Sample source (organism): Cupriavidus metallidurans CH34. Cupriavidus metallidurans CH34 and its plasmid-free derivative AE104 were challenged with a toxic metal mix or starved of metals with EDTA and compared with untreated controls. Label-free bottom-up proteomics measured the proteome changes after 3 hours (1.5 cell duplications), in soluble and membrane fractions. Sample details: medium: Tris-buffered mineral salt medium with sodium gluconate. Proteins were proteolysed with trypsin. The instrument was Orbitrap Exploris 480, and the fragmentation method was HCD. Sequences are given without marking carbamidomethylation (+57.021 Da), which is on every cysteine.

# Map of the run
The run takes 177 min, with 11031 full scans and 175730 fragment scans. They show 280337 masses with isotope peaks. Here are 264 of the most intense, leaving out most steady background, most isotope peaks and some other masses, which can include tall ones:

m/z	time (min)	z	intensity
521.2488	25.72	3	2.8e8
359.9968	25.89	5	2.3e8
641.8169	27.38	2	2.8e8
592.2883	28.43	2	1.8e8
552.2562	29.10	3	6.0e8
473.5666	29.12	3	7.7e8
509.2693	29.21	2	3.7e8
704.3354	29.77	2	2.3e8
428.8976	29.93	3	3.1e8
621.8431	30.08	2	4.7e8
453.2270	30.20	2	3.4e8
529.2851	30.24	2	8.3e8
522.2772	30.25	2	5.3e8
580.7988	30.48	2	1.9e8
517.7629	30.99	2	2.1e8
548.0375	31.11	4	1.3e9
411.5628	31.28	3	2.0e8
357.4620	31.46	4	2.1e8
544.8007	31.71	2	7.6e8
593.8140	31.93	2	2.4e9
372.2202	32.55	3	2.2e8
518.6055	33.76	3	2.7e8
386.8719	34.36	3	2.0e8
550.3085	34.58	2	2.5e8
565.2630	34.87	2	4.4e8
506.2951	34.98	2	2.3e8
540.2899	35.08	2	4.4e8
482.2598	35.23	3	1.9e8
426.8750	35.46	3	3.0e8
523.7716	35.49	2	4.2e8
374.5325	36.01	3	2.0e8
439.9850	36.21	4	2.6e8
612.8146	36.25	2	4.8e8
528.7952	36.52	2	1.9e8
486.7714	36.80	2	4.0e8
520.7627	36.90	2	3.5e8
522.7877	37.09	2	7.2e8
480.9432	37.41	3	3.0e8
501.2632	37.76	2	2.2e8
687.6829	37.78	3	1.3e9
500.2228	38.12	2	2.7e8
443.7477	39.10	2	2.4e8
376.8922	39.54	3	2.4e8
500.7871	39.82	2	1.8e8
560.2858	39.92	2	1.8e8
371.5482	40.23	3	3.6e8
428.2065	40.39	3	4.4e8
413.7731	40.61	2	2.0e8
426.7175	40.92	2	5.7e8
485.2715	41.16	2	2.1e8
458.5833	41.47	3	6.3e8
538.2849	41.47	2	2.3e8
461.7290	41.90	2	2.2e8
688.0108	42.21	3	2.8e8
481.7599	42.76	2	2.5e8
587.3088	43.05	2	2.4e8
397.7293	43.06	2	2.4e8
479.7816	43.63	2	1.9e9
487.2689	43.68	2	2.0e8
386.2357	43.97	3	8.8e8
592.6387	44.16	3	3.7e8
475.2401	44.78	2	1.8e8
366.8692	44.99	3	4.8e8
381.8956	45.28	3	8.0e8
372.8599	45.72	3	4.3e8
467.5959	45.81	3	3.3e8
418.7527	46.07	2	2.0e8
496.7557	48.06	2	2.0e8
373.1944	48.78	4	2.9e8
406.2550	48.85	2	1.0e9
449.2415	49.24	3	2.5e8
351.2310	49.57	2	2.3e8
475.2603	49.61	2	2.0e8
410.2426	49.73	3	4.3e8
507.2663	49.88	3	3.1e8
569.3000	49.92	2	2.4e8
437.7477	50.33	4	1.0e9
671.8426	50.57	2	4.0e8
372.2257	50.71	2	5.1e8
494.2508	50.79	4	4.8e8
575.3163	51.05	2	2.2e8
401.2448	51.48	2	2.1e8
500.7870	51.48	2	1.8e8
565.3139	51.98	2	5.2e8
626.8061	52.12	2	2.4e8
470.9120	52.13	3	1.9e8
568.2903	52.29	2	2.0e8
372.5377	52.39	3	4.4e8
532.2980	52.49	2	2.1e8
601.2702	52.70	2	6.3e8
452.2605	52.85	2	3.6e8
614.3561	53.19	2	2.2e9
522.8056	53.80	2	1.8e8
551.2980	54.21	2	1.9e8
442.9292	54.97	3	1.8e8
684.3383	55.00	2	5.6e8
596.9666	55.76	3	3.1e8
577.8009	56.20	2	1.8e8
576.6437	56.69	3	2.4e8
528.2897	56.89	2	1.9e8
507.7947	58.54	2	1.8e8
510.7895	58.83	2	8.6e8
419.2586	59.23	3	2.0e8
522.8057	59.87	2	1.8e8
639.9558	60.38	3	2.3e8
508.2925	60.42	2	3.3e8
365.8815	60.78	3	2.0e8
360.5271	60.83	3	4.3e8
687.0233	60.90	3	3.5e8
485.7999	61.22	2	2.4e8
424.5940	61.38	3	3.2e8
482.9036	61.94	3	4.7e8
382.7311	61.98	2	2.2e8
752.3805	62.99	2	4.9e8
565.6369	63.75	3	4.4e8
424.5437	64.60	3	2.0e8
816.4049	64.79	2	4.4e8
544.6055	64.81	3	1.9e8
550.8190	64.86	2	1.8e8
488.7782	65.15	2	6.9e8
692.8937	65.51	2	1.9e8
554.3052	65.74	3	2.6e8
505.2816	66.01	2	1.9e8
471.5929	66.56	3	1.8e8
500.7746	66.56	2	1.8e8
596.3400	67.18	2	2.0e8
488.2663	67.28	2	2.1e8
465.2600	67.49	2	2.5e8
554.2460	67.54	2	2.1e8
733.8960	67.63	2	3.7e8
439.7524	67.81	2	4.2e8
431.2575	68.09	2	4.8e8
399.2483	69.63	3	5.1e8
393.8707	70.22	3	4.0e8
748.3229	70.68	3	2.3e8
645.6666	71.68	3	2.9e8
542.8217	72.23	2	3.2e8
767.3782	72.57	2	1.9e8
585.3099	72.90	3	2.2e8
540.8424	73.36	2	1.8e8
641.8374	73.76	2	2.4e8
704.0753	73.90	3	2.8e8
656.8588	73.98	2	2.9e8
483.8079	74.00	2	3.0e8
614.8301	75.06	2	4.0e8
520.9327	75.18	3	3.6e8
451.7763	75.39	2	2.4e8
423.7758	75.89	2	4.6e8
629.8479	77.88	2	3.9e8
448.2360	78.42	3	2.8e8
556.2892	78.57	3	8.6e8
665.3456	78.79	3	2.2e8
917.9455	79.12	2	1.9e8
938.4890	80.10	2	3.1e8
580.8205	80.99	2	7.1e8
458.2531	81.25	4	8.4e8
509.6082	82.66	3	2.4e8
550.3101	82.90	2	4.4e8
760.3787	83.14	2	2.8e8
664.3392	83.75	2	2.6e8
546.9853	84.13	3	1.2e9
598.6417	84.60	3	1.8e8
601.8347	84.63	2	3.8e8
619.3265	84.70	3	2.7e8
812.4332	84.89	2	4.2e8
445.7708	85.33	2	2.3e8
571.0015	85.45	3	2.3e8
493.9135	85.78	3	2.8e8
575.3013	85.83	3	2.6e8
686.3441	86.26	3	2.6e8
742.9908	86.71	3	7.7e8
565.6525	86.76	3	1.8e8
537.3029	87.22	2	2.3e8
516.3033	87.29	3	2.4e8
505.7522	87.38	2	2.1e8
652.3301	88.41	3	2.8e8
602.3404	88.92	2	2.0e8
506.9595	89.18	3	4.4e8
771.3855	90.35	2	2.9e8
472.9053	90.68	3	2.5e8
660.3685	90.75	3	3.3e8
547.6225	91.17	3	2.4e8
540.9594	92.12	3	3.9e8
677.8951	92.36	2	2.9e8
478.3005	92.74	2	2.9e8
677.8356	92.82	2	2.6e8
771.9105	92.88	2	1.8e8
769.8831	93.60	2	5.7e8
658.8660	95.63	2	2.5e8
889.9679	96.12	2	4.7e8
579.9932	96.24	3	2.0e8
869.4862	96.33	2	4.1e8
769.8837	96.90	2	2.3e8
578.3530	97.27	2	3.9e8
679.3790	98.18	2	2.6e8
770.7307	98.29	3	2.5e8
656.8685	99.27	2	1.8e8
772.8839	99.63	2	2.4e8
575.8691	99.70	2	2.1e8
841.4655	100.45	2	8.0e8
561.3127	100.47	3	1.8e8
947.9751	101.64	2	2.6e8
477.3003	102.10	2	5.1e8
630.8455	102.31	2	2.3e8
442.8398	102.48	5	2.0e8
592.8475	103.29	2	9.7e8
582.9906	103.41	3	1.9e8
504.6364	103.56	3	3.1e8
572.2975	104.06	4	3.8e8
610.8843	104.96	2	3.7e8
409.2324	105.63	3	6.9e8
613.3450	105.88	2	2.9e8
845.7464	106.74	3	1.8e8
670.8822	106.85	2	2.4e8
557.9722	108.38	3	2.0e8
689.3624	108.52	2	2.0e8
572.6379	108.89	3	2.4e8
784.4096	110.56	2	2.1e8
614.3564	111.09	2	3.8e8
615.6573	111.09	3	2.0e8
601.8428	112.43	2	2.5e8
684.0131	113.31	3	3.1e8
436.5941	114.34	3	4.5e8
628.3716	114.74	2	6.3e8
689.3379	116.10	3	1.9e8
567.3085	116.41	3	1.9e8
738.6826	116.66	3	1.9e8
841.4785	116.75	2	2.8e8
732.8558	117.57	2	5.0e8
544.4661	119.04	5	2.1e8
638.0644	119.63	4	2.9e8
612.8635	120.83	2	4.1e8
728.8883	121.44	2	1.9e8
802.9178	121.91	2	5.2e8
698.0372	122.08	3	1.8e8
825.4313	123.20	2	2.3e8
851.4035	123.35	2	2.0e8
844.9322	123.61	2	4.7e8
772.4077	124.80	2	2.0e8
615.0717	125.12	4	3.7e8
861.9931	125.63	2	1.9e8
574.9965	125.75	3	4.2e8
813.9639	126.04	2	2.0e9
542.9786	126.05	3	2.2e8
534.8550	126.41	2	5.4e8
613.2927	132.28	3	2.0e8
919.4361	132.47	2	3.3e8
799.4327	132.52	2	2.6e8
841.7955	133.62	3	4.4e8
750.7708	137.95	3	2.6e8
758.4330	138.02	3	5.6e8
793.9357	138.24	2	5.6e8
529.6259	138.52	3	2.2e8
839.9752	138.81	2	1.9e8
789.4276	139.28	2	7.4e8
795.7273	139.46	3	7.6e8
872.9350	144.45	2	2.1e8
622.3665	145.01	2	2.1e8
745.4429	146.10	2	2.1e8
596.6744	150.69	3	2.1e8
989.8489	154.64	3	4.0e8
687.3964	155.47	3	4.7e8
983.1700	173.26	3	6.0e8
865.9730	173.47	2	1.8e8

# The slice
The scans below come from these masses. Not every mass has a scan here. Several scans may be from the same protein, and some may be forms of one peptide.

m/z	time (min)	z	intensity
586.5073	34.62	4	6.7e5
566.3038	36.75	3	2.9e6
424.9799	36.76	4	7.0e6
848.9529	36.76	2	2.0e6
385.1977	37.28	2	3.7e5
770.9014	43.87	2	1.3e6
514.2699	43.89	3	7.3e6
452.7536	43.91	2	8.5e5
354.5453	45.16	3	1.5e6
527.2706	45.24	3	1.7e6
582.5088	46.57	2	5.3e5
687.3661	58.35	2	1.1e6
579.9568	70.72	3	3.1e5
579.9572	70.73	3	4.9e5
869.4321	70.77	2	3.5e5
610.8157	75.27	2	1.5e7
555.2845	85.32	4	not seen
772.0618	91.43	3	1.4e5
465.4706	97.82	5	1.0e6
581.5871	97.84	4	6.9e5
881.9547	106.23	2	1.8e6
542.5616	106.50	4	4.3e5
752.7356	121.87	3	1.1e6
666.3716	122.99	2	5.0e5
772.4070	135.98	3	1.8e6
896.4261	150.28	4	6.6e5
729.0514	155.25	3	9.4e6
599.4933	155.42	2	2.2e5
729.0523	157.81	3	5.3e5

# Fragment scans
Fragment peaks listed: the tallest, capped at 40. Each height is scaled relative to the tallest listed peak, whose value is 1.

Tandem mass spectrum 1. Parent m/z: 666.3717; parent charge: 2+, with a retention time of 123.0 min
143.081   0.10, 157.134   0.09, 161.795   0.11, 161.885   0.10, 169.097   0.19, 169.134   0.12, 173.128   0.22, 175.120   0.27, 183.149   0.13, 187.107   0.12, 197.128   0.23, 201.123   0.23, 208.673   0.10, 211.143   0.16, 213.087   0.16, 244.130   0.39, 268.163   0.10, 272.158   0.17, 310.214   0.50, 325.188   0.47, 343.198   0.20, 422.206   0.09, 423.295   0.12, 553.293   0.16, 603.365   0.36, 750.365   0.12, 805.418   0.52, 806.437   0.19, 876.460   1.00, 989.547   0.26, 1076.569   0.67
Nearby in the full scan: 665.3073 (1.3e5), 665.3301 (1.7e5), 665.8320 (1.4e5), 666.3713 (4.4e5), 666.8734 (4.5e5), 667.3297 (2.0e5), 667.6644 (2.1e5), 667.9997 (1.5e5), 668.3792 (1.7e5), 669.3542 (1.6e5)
Sequences that fit:
  AAISIASDLLAMR (almost certain, 99%)
Peaks accounted for: 143.081 [b2]; 173.128 [int(IS-CO)]; 175.120 [y1]; 201.123 [int(IS)]; 325.188 [b4-H2O]; 343.198 [b4]; 603.365 [y5]; 805.418 [y7]; 876.460 [y8]; 989.547 [y9]; 1076.569 [y10]

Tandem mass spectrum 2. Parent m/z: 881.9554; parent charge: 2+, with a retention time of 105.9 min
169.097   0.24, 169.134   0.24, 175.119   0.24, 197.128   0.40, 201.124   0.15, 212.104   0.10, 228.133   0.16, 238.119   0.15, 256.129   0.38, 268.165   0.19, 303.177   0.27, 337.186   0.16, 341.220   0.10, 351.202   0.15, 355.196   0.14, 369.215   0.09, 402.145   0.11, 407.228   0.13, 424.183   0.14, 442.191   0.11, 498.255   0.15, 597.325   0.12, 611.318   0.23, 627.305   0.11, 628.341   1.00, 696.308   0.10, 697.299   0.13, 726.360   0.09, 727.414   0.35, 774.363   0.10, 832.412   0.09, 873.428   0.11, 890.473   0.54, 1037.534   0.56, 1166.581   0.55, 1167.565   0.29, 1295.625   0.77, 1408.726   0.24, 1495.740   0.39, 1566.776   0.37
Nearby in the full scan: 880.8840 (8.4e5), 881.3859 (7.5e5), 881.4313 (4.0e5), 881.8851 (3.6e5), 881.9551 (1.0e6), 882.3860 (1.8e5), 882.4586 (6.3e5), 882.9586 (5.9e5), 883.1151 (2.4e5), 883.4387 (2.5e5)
Sequences that fit:
  VPASLEEFYVPVEQR (almost certain, 99%)
Peaks accounted for: 169.097 [int(PA)]; 169.134 [a2]; 175.119 [y1]; 197.128 [b2]; 201.124 [int(SL)]; 238.119 [int(PAS-H2O)]; 256.129 [int(PAS)]; 268.165 [b3]; 303.177 [y2]; 337.186 [b4-H2O]; 355.196 [b4]; 369.215 [int(PASL)]; 498.255 [int(PASLE)]; 597.325 [b6]; 611.318 [y5-NH3]; 628.341 [y5]; 726.360 [b7]; 727.414 [y6]; 832.412 [y14²⁺]; 873.428 [b8]; 890.473 [y7]; 1037.534 [y8]; 1166.581 [y9]; 1295.625 [y10]; 1408.726 [y11]; 1495.740 [y12]; 1566.776 [y13]

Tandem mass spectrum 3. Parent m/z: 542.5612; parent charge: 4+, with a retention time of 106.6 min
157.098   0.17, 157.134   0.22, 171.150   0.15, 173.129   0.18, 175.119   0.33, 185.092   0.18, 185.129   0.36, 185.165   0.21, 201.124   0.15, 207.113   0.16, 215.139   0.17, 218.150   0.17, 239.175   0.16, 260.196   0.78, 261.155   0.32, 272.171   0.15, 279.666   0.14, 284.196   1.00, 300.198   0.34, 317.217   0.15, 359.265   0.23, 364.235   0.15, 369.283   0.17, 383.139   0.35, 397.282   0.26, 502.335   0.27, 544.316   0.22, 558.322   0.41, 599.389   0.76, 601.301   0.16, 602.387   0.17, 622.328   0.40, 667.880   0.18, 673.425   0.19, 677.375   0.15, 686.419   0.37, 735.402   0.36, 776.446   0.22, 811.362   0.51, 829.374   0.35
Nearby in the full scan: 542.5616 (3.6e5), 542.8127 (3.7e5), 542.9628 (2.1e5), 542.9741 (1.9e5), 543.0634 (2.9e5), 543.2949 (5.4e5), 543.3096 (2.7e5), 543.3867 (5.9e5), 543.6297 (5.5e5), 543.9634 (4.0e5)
Sequences that fit:
  LIHEELVGALNHALVPSLNK (more likely than not, 75%)
  none of these (less likely, 25%)
Peaks accounted for: 261.155 [y2]; 279.666 [y5²⁺]; 364.235 [b3]; 558.322 [y5]; 622.328 [b5]; 735.402 [b6]

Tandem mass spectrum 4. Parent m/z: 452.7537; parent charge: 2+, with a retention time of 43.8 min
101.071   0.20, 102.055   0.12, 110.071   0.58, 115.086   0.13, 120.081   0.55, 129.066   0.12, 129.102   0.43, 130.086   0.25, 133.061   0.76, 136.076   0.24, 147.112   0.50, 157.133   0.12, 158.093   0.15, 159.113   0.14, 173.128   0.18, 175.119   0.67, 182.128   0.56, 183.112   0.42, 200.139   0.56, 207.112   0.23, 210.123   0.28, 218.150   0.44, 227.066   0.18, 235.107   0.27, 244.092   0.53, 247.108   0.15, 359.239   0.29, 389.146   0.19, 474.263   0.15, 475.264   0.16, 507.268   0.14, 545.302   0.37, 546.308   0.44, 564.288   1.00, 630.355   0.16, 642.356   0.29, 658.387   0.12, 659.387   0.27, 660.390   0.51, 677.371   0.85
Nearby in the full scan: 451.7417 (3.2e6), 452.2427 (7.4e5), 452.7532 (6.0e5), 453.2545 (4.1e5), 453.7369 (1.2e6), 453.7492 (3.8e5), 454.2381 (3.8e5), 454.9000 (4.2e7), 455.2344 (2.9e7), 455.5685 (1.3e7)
Sequences that fit:
  QVIGFNAR (almost certain, 99%)
Peaks accounted for: 101.071 [a1]; 120.081 [F immonium]; 158.093 [y1-NH3]; 175.119 [y1]; 200.139 [a2]; 210.123 [b2-H2O]; 507.268 [y4]; 545.302 [b5]; 564.288 [y5]; 677.371 [y6]

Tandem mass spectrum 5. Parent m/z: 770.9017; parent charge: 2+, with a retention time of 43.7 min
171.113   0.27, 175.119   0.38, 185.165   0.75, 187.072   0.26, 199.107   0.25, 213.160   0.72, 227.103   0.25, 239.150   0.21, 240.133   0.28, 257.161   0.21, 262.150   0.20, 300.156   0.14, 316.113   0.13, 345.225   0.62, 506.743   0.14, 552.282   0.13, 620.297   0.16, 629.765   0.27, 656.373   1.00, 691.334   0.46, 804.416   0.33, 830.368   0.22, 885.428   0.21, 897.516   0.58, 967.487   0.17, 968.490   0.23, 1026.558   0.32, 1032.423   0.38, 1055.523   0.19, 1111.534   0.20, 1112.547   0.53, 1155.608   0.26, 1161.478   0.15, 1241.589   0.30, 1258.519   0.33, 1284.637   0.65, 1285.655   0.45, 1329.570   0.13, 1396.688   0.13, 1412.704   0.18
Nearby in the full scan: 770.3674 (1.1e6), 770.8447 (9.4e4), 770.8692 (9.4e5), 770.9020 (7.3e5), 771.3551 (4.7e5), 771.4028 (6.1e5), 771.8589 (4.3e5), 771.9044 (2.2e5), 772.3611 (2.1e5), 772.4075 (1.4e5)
Sequences that fit:
  KQEEEGAIPVDAVR (almost certain, 99%)
Peaks accounted for: 175.119 [y1]; 239.150 [b2-H2O]; 240.133 [b2-NH3]; 257.161 [b2]; 316.113 [int(EEG)]; 345.225 [y3]; 656.373 [y6]; 885.428 [b8]; 897.516 [y9]; 1026.558 [y10]; 1155.608 [y11]; 1284.637 [y12]; 1412.704 [y13]
Apparently also in the isolation window: LGEEGSYIATQESR (2+, m/z 770.37): 171.113 [b2]; 262.150 [y2]; 300.156 [b3]; 620.297 [y5]; 691.334 [y6]; 804.416 [y7]; 967.487 [y8]; 1111.534 [y10]

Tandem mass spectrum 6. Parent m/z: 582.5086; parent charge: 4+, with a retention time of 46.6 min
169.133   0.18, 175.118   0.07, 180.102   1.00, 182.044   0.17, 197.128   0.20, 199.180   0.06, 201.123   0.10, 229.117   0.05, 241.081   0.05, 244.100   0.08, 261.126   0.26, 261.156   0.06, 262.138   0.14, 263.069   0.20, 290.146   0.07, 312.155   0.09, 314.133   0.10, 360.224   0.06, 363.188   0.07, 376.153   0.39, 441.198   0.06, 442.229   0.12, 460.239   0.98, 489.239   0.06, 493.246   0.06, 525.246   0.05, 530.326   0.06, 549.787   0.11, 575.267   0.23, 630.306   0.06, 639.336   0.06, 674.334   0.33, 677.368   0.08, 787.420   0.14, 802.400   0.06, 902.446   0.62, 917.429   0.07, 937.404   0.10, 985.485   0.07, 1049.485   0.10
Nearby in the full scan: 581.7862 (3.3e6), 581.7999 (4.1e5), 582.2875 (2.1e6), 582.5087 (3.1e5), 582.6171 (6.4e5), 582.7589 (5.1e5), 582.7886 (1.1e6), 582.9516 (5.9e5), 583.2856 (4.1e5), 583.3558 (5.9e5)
Sequences that fit: no confident match

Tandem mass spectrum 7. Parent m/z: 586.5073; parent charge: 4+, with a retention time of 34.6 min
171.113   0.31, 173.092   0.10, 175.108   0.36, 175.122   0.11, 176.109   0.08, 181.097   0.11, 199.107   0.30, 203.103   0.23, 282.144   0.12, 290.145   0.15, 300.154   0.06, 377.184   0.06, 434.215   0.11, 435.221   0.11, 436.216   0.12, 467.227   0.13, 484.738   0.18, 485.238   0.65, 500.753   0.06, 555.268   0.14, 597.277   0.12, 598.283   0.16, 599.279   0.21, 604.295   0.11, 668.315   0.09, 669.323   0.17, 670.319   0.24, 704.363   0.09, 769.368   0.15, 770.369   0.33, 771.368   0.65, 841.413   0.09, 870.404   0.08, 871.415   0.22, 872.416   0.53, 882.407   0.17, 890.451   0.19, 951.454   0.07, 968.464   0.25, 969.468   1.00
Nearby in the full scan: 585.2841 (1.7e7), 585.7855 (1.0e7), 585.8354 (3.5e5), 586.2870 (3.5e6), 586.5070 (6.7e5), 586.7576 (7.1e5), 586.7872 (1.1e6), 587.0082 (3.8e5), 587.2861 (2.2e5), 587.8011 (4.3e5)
Sequences that fit:
  TAN(+0.98)GLM(+15.99)ENCQGTAHHVLSDDR (about even, 55%)
  TANGLM(+15.99)EN(+0.98)CQGTAHHVLSDDR (less likely, 10%)
  none of these (less likely, 35%)
Peaks accounted for (top candidate): 173.092 [b2]; 175.122 [y1]; 290.145 [y2]; 604.295 [y11²⁺]; 668.315 [y12²⁺]; 704.363 [y6]; 841.413 [y7]

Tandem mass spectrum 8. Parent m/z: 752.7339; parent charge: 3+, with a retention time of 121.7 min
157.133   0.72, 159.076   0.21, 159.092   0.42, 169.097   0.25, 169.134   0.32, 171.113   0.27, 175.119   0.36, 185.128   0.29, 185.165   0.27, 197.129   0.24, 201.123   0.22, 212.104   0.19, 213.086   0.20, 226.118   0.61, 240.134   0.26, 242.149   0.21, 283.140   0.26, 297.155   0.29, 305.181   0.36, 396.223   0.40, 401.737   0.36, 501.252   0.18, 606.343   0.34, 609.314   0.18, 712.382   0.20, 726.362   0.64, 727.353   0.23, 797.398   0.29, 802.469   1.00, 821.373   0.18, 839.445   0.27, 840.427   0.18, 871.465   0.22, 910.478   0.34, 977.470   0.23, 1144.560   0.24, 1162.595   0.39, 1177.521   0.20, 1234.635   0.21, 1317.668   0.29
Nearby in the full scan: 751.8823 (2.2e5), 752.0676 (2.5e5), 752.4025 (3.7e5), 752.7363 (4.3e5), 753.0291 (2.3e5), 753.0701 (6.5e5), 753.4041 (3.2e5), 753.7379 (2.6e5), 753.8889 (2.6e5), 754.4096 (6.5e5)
Sequences that fit:
  ALPQAVCGLLAGSDTPVTTVTGK (highly likely, 90%)
Peaks accounted for: 157.133 [a2]; 185.128 [b2]; 242.149 [int(LAG)]; 297.155 [int(PQA)]; 305.181 [y3]; 396.223 [int(PQAV)]; 401.737 [y8²⁺]; 606.343 [y6]; 797.398 [b8]; 802.469 [y8]; 910.478 [b9]; 1162.595 [y12]

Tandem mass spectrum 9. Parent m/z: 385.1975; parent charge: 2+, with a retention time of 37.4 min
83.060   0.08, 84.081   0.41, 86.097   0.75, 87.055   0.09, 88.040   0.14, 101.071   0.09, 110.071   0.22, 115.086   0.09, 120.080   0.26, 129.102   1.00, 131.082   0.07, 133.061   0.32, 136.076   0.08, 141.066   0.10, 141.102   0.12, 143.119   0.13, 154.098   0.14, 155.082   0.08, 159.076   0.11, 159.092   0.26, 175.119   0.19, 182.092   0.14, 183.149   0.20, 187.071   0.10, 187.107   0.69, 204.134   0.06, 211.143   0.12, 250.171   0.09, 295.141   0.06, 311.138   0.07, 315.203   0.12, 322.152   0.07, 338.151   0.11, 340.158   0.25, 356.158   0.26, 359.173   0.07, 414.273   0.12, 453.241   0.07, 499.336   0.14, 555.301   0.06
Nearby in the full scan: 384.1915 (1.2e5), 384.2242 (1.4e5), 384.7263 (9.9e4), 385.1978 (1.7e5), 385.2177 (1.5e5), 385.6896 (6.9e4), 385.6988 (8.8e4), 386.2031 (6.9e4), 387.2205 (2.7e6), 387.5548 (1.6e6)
Sequences that fit: none found

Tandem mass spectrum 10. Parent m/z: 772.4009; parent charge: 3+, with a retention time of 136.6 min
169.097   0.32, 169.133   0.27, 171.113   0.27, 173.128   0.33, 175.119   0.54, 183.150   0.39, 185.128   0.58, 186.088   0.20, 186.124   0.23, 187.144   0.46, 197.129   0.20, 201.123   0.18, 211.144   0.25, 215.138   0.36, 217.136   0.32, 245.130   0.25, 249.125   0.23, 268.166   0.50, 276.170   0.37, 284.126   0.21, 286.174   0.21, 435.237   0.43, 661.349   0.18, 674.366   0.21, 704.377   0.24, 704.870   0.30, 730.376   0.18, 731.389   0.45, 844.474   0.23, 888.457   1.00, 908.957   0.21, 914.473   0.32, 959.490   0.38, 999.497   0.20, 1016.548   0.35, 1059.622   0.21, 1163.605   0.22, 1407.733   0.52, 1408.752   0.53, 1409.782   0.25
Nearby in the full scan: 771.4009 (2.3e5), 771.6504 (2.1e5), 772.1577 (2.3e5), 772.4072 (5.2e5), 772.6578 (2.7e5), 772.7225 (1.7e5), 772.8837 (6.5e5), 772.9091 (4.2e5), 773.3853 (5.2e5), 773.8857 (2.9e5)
Sequences that fit:
  ALTLTFTCPFFKPQLDYPR (highly likely, 90%)
Peaks accounted for: 175.119 [y1]; 185.128 [b2]; 268.166 [b3-H2O]; 286.174 [b3]; 435.237 [y3]; 704.377 [y11²⁺]; 888.457 [y7]; 1016.548 [y8]; 1163.605 [y9]; 1407.733 [y11]

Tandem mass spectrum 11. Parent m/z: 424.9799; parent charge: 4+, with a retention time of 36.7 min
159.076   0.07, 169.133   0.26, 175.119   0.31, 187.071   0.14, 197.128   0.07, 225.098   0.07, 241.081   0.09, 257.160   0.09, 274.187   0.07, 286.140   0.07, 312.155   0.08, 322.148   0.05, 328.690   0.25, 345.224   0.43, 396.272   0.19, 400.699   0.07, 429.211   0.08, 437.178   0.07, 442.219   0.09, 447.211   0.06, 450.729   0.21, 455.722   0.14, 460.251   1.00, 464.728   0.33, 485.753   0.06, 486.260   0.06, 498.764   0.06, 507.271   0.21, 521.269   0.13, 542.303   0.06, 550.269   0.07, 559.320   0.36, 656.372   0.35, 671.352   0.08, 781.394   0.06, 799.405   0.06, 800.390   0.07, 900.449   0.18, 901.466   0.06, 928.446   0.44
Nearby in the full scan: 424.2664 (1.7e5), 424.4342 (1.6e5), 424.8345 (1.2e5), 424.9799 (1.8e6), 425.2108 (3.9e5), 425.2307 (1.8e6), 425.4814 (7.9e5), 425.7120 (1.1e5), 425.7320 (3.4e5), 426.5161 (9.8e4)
Against scan 5, this peptide measures about 156.10 Da heavier. Shared peaks include that scan's y1, y3 and y6.
Sequences that fit:
  RKQEEEGAIPVDAVR (almost certain, 99%)
Peaks accounted for: 159.076 [int(EG-CO)]; 169.133 [int(PV-CO)]; 175.119 [y1]; 187.071 [int(EG)]; 197.128 [int(PV)]; 257.160 [y2-NH3]; 274.187 [y2]; 286.140 [int(VDA)]; 312.155 [int(PVD)]; 328.690 [y6²⁺]; 345.224 [y3]; 400.699 [b6²⁺]; 429.211 [b7²⁺]; 455.722 [b8-H2O²⁺]; 460.251 [y4]; 464.728 [b8²⁺]; 521.269 [b9²⁺]; 542.303 [b4]; 559.320 [y5]; 656.372 [y6]; 671.352 [b5]; 800.390 [b6]; 900.449 [a8]; 928.446 [b8]

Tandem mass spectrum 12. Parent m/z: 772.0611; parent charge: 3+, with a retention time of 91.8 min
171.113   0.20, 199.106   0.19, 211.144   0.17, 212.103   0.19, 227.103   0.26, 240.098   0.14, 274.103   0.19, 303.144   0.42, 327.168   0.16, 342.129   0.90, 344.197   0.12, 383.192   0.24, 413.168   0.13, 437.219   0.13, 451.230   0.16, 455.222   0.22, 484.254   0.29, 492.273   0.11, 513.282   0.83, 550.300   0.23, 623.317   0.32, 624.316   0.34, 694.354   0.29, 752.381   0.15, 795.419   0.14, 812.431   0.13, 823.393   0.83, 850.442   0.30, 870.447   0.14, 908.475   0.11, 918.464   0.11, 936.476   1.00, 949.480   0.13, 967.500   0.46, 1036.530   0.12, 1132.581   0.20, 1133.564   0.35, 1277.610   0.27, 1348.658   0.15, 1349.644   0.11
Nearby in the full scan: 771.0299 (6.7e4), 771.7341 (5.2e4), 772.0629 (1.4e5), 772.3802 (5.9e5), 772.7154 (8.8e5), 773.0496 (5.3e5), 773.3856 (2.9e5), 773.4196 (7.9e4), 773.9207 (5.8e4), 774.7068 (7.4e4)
Sequences that fit: none found
Part of the spectrum fits: SGEIVHAELPEDAPTQQPLFH (3+, m/z 772.38): 274.103 [b3]; 303.144 [y2]; 513.282 [y4]; 623.317 [b6]; 694.354 [b7]; 823.393 [b8]; 870.447 [y7]; 936.476 [b9]; 967.500 [y8]

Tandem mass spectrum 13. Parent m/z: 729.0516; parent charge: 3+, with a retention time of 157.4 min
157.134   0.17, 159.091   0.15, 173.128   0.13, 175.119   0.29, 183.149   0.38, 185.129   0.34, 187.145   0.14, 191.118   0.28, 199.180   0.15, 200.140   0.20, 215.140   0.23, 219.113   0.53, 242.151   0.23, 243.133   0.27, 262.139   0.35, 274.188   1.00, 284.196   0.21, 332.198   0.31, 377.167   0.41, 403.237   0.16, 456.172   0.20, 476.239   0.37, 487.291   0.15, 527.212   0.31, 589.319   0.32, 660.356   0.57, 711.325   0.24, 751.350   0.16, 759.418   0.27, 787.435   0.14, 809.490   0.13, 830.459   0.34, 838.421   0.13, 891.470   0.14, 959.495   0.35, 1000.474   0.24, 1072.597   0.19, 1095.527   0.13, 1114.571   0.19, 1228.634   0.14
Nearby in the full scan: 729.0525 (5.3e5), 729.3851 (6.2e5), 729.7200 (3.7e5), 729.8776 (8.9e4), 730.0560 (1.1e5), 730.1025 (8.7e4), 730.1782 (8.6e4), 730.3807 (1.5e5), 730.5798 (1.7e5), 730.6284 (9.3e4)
Sequences that fit:
  FAIAPDNEAALLEAVALVDDK (almost certain, 99%)
Peaks accounted for: 157.134 [int(AI-CO)]; 185.129 [int(AI)]; 191.118 [a2]; 215.140 [int(LE-CO)]; 219.113 [b2]; 242.151 [int(AVA)]; 243.133 [int(LE)]; 262.139 [y2]; 284.196 [int(VAL)]; 332.198 [b3]; 377.167 [y3]; 403.237 [b4]; 456.172 [int(PDNE)]; 476.239 [y4]; 527.212 [int(PDNEA)]; 589.319 [y5]; 660.356 [y6]; 759.418 [y7]; 830.459 [y8]; 959.495 [y9]; 1000.474 [b10]; 1072.597 [y10]; 1095.527 [b11-H2O]

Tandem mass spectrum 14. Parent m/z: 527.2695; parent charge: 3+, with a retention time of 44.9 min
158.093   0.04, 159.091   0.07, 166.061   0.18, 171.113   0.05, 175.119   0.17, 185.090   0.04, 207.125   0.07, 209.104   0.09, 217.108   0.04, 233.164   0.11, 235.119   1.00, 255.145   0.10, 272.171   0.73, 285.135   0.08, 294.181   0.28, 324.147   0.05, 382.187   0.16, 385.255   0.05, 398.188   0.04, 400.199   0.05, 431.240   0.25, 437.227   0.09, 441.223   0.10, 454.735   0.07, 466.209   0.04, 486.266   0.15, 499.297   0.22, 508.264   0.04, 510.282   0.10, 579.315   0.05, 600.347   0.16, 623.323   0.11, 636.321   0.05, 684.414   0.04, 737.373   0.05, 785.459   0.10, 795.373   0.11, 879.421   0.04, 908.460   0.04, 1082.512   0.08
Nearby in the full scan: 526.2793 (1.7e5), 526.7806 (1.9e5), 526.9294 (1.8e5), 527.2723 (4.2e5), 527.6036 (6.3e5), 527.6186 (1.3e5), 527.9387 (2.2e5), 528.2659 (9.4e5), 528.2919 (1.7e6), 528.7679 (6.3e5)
Sequences that fit:
  IWHAAGENTTNLPR (almost certain, 99%)
Peaks accounted for: 158.093 [y1-NH3]; 159.091 [W immonium]; 175.119 [y1]; 255.145 [y2-NH3]; 272.171 [y2]; 385.255 [y3]; 437.227 [b3]; 499.297 [y4]; 508.264 [b4]; 579.315 [b5]; 600.347 [y5]; 636.321 [b6]; 879.421 [b8]

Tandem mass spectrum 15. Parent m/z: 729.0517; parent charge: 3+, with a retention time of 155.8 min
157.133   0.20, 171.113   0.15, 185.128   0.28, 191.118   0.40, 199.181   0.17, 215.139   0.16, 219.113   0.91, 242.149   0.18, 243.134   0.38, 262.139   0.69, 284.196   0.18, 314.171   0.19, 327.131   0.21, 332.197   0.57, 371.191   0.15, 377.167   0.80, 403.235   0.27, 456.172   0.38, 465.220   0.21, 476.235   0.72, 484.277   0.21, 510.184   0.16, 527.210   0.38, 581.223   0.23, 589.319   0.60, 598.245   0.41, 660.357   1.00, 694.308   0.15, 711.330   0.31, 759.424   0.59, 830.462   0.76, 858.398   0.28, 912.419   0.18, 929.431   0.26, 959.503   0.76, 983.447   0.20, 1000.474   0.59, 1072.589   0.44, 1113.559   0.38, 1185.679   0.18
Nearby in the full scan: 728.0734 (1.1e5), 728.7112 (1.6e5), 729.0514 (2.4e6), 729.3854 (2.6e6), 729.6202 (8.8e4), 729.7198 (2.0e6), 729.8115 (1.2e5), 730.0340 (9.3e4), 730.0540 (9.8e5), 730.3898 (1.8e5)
Same precursor as scan 13, but 2 min earlier. Recurring here: that scan's y3, y4, y5, y6, y7, y8, y9 and y10.
Sequences that fit:
  FAIAPDNEAALLEAVALVDDK (almost certain, 99%)
Peaks accounted for: 157.133 [int(AI-CO)]; 171.113 [int(AV)]; 185.128 [int(AI)]; 191.118 [a2]; 215.139 [int(LE-CO)]; 219.113 [b2]; 242.149 [int(AVA)]; 243.134 [int(LE)]; 262.139 [y2]; 284.196 [int(VAL)]; 314.171 [int(LEA)]; 327.131 [int(PDN)]; 332.197 [b3]; 371.191 [int(EAVA)]; 377.167 [y3]; 403.235 [b4]; 456.172 [int(PDNE)]; 476.235 [y4]; 527.210 [int(PDNEA)]; 589.319 [y5]; 598.245 [int(PDNEAA)]; 660.357 [y6]; 759.424 [y7]; 830.462 [y8]; 858.398 [b8]; 929.431 [b9]; 959.503 [y9]; 983.447 [b10-NH3]; 1000.474 [b10]; 1072.589 [y10]; 1113.559 [b11]; 1185.679 [y11]

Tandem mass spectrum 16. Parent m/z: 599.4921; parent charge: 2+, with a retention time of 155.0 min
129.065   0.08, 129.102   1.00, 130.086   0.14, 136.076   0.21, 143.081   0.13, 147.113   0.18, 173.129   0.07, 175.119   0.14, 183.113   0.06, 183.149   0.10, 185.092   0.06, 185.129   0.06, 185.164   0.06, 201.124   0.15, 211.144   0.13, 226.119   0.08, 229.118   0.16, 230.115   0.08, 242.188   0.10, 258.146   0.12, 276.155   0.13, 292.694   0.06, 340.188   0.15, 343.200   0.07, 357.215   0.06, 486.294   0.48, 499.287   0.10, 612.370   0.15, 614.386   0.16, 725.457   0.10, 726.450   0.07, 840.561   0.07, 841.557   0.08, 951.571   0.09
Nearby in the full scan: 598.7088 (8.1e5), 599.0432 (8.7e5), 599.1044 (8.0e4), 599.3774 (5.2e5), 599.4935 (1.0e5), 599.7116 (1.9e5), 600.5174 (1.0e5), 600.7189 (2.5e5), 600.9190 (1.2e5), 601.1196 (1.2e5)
Sequences that fit: no peptide assigned
Part of the spectrum fits: AALKDLLTQLLKPLEK (3+, m/z 598.71): 143.081 [b2]; 147.113 [y1]; 276.155 [y2]; 486.294 [y4]; 499.287 [b5]; 612.370 [b6]; 614.386 [y5]; 725.457 [b7]; 840.561 [y7]

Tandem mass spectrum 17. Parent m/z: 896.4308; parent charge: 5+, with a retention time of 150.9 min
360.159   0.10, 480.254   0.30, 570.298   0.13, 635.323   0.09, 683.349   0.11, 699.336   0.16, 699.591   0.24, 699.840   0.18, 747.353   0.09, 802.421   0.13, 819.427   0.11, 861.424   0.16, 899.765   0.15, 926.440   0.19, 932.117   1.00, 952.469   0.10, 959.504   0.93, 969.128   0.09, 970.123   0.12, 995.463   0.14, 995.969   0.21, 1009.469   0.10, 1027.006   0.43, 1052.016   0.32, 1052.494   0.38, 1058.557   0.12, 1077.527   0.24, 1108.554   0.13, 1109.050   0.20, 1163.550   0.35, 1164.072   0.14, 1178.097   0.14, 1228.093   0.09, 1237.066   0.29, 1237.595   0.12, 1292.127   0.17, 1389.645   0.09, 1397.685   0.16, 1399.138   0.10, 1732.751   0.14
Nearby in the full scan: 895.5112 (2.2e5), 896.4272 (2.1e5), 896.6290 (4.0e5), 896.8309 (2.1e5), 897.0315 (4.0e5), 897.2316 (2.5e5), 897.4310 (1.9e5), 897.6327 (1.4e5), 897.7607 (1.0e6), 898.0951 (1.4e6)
Sequences that fit:
  FMLNTLVMLDEFTEPN(+0.98)GATHILSGSQHQPERPSNDTFFR (less likely, 25%)
  FMLNTLVMLDEFTEPNGATHILSGSQ(+0.98)HQPERPSNDTFFR (less likely, 15%)
  FMLNTLVMLDEFTEPNGATHILSGSQHQPERPSN(+0.98)DTFFR (less likely, 10%)
  none of these (about even, 50%)
Localization is not certain.
Peaks accounted for (top candidate): 360.159 [int(MLD)]; 480.254 [int(PERP)]; 570.298 [y4]; 747.353 [y12²⁺]; 802.421 [b7-NH3]; 819.427 [b7]; 861.424 [y23³⁺]; 899.765 [y24³⁺]; 932.117 [y25³⁺]; 995.463 [y17²⁺]; 995.969 [y17²⁺ iso1]; 1052.016 [y18²⁺]; 1108.554 [y19²⁺]; 1109.050 [y19²⁺ iso1]; 1397.685 [y25²⁺]

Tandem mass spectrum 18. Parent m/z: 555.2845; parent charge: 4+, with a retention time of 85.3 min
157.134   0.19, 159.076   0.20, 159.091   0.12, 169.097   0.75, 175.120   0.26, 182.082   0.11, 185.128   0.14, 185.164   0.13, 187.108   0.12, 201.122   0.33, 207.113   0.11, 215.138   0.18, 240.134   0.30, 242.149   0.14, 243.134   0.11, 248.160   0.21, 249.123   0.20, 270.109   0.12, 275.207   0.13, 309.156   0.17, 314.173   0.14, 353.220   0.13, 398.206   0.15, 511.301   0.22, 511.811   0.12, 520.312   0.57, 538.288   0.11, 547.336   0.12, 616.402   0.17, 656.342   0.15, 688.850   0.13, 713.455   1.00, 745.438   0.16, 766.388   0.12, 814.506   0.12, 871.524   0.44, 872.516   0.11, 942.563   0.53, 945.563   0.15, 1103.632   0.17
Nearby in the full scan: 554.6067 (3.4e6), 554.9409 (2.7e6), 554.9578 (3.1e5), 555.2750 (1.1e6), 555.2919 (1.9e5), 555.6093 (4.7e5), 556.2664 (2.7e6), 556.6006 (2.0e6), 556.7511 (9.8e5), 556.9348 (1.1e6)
Sequences that fit: none found

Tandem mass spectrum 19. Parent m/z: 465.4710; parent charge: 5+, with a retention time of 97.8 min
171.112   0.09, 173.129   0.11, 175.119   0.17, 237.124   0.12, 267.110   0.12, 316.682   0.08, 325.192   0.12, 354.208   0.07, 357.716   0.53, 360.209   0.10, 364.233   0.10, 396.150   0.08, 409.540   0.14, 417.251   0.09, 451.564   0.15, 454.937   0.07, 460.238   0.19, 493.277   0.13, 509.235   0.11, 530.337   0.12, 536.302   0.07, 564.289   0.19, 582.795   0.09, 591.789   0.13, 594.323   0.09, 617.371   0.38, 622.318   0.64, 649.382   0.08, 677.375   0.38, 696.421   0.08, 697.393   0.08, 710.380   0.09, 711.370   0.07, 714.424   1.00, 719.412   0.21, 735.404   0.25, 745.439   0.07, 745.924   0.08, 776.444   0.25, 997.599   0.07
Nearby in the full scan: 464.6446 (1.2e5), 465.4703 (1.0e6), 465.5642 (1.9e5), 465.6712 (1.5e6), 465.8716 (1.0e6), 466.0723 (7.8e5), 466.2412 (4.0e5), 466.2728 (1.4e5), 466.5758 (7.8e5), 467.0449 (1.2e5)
Sequences that fit:
  LIHEELVGALNHALVPSLNKR (almost certain, 99%)
Peaks accounted for: 175.119 [y1]; 267.110 [int(HE)]; 357.716 [y6²⁺]; 364.233 [b3]; 396.150 [int(HEE)]; 417.251 [y3]; 493.277 [b4]; 509.235 [int(IHEE)]; 530.337 [y4]; 594.323 [a5]; 617.371 [y5]; 622.318 [b5]; 696.421 [y6-H2O]; 697.393 [y6-NH3]; 714.424 [y6]; 735.404 [b6]; 745.439 [y14²⁺]; 997.599 [y9]

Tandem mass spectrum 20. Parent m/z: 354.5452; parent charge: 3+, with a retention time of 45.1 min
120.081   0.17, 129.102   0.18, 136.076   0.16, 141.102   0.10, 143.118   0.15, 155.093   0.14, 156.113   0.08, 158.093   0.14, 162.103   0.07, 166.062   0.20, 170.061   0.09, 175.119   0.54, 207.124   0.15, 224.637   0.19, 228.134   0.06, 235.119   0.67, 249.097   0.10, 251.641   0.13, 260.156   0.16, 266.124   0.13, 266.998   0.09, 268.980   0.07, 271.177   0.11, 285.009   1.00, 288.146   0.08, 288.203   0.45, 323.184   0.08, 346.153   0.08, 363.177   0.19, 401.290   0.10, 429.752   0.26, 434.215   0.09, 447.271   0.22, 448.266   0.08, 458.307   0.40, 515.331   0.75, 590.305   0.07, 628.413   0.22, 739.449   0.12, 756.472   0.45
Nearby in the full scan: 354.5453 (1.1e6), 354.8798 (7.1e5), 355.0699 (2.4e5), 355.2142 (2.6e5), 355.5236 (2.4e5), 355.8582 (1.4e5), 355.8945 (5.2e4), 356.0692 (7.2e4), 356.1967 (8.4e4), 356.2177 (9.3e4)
Sequences that fit:
  APHQLGGLLR (almost certain, 99%)
Peaks accounted for: 141.102 [a2]; 158.093 [y1-NH3]; 175.119 [y1]; 207.124 [int(PH-CO)]; 228.134 [int(LGG)]; 235.119 [int(PH)]; 266.124 [int(HQ)]; 271.177 [y2-NH3]; 288.146 [b3-H2O]; 288.203 [y2]; 363.177 [int(PHQ)]; 401.290 [y3]; 434.215 [b4]; 447.271 [y8²⁺]; 458.307 [y4]; 515.331 [y5]; 590.305 [int(PHQLGG)]; 628.413 [y6]; 739.449 [y7-NH3]; 756.472 [y7]

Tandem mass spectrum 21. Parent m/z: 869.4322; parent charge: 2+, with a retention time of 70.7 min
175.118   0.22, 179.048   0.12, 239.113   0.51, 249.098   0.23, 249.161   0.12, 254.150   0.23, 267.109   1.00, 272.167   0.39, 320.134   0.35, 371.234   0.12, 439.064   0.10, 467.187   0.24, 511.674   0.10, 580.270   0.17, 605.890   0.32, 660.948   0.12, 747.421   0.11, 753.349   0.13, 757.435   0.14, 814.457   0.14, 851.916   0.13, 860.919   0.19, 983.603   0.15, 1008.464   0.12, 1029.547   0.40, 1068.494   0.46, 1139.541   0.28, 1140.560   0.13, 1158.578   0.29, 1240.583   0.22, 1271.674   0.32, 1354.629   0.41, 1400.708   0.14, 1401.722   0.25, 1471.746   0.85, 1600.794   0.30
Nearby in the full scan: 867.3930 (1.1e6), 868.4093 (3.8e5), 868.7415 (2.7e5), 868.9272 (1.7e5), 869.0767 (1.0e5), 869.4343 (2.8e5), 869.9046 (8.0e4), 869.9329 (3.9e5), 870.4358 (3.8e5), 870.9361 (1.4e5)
Sequences that fit:
  HEAELESQGWTVVPR (almost certain, 99%)
Peaks accounted for: 175.118 [y1]; 239.113 [a2]; 249.098 [b2-H2O]; 267.109 [b2]; 272.167 [y2]; 320.134 [b3-H2O]; 371.234 [y3]; 467.187 [b4]; 580.270 [b5]; 757.435 [y6]; 814.457 [y7]; 860.919 [precursor-NH3²⁺]; 1029.547 [y9]; 1140.560 [y10-H2O]; 1158.578 [y10]; 1271.674 [y11]; 1400.708 [y12]; 1471.746 [y13]; 1600.794 [y14]

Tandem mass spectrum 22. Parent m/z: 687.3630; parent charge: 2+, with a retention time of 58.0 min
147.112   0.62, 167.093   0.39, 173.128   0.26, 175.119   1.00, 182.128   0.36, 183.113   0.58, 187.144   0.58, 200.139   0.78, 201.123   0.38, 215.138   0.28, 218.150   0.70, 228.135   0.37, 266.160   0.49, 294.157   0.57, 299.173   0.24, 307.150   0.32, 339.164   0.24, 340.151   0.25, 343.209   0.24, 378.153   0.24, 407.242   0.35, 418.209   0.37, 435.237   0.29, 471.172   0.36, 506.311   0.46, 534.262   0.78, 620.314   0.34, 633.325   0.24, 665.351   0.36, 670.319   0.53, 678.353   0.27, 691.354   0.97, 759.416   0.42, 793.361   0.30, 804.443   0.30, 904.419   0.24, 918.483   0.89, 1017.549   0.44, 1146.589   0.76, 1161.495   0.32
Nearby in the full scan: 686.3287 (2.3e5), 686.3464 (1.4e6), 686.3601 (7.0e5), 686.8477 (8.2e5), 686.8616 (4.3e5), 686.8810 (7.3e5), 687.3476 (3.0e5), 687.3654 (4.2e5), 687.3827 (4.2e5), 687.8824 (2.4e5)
Sequences that fit:
  QVEVNIAGQPYR (almost certain, 99%)
Peaks accounted for: 175.119 [y1]; 200.139 [a2]; 228.135 [b2]; 299.173 [int(NIA)]; 339.164 [b3-H2O]; 340.151 [b3-NH3]; 418.209 [y3-NH3]; 435.237 [y3]; 620.314 [y5]; 678.353 [precursor-H2O²⁺]; 691.354 [y6]; 804.443 [y7]; 918.483 [y8]; 1017.549 [y9]; 1146.589 [y10]

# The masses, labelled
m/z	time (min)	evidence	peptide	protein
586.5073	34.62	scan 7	TAN(+0.98)GLM(+15.99)ENCQGTAHHVLSDDR (uncertain)	Phytanoyl-CoA dioxygenase (Q1LCM8), if the peptide is right
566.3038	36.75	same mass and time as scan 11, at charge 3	RKQEEEGAIPVDAVR	zapA
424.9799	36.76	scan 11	RKQEEEGAIPVDAVR	zapA
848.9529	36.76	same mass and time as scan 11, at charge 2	RKQEEEGAIPVDAVR	zapA
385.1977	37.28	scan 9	not assigned	-
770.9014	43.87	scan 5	KQEEEGAIPVDAVR	zapA
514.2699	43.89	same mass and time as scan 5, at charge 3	KQEEEGAIPVDAVR	zapA
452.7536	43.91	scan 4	QVIGFNAR	Phytanoyl-CoA dioxygenase (Q1LCM8)
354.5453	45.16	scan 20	APHQLGGLLR	Nucleoside phosphorylase (Q1LFR2)
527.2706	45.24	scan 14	IWHAAGENTTNLPR	Phytanoyl-CoA dioxygenase (Q1LCM8)
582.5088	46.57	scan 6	not assigned	-
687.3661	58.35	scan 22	QVEVNIAGQPYR	zapA
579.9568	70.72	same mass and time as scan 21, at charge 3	HEAELESQGWTVVPR	Phytanoyl-CoA dioxygenase (Q1LCM8)
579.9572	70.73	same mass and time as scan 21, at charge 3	HEAELESQGWTVVPR	Phytanoyl-CoA dioxygenase (Q1LCM8)
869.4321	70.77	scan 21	HEAELESQGWTVVPR	Phytanoyl-CoA dioxygenase (Q1LCM8)
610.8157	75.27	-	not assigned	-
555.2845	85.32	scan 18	not assigned	-
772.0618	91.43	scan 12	not assigned	-
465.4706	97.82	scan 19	LIHEELVGALNHALVPSLNKR	Phytanoyl-CoA dioxygenase (Q1LCM8)
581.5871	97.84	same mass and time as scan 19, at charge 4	LIHEELVGALNHALVPSLNKR	Phytanoyl-CoA dioxygenase (Q1LCM8)
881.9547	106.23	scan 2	VPASLEEFYVPVEQR	Phytanoyl-CoA dioxygenase (Q1LCM8)
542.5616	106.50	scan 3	LIHEELVGALNHALVPSLNK (uncertain)	Phytanoyl-CoA dioxygenase (Q1LCM8), if the peptide is right
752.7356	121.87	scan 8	ALPQAVCGLLAGSDTPVTTVTGK	Nucleoside phosphorylase (Q1LFR2)
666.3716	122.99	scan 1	AAISIASDLLAMR	zapA
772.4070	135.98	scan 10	ALTLTFTCPFFKPQLDYPR	Phytanoyl-CoA dioxygenase (Q1LCM8)
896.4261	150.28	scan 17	FMLNTLVMLDEFTEPN(+0.98)GATHILSGSQHQPERPSNDTFFR (only a guess)	Phytanoyl-CoA dioxygenase (Q1LCM8), if the peptide is right
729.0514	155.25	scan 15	FAIAPDNEAALLEAVALVDDK	zapA
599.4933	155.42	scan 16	not assigned	-
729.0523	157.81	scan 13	FAIAPDNEAALLEAVALVDDK	zapA

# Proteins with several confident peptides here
- Scans 1, 5, 11, 13, 15 and 22: 5 peptides of Cell division protein ZapA (zapA, Q1LJL2). These scans cover residues 5-37 and 57-84 of its 107 residues.
- Scans 2, 4, 10, 14, 19 and 21: 6 peptides of Phytanoyl-CoA dioxygenase (Rmet_5239, Q1LCM8). These scans cover residues 8-43, 181-194, 196-214 and 230-252 of its 259 residues. Scans 3, 7 and 17 may belong here too.
- Scans 8 and 20: 2 peptides of Nucleoside phosphorylase (Rmet_4147, Q1LFR2). These scans cover residues 83-105 and 175-184 of its 215 residues.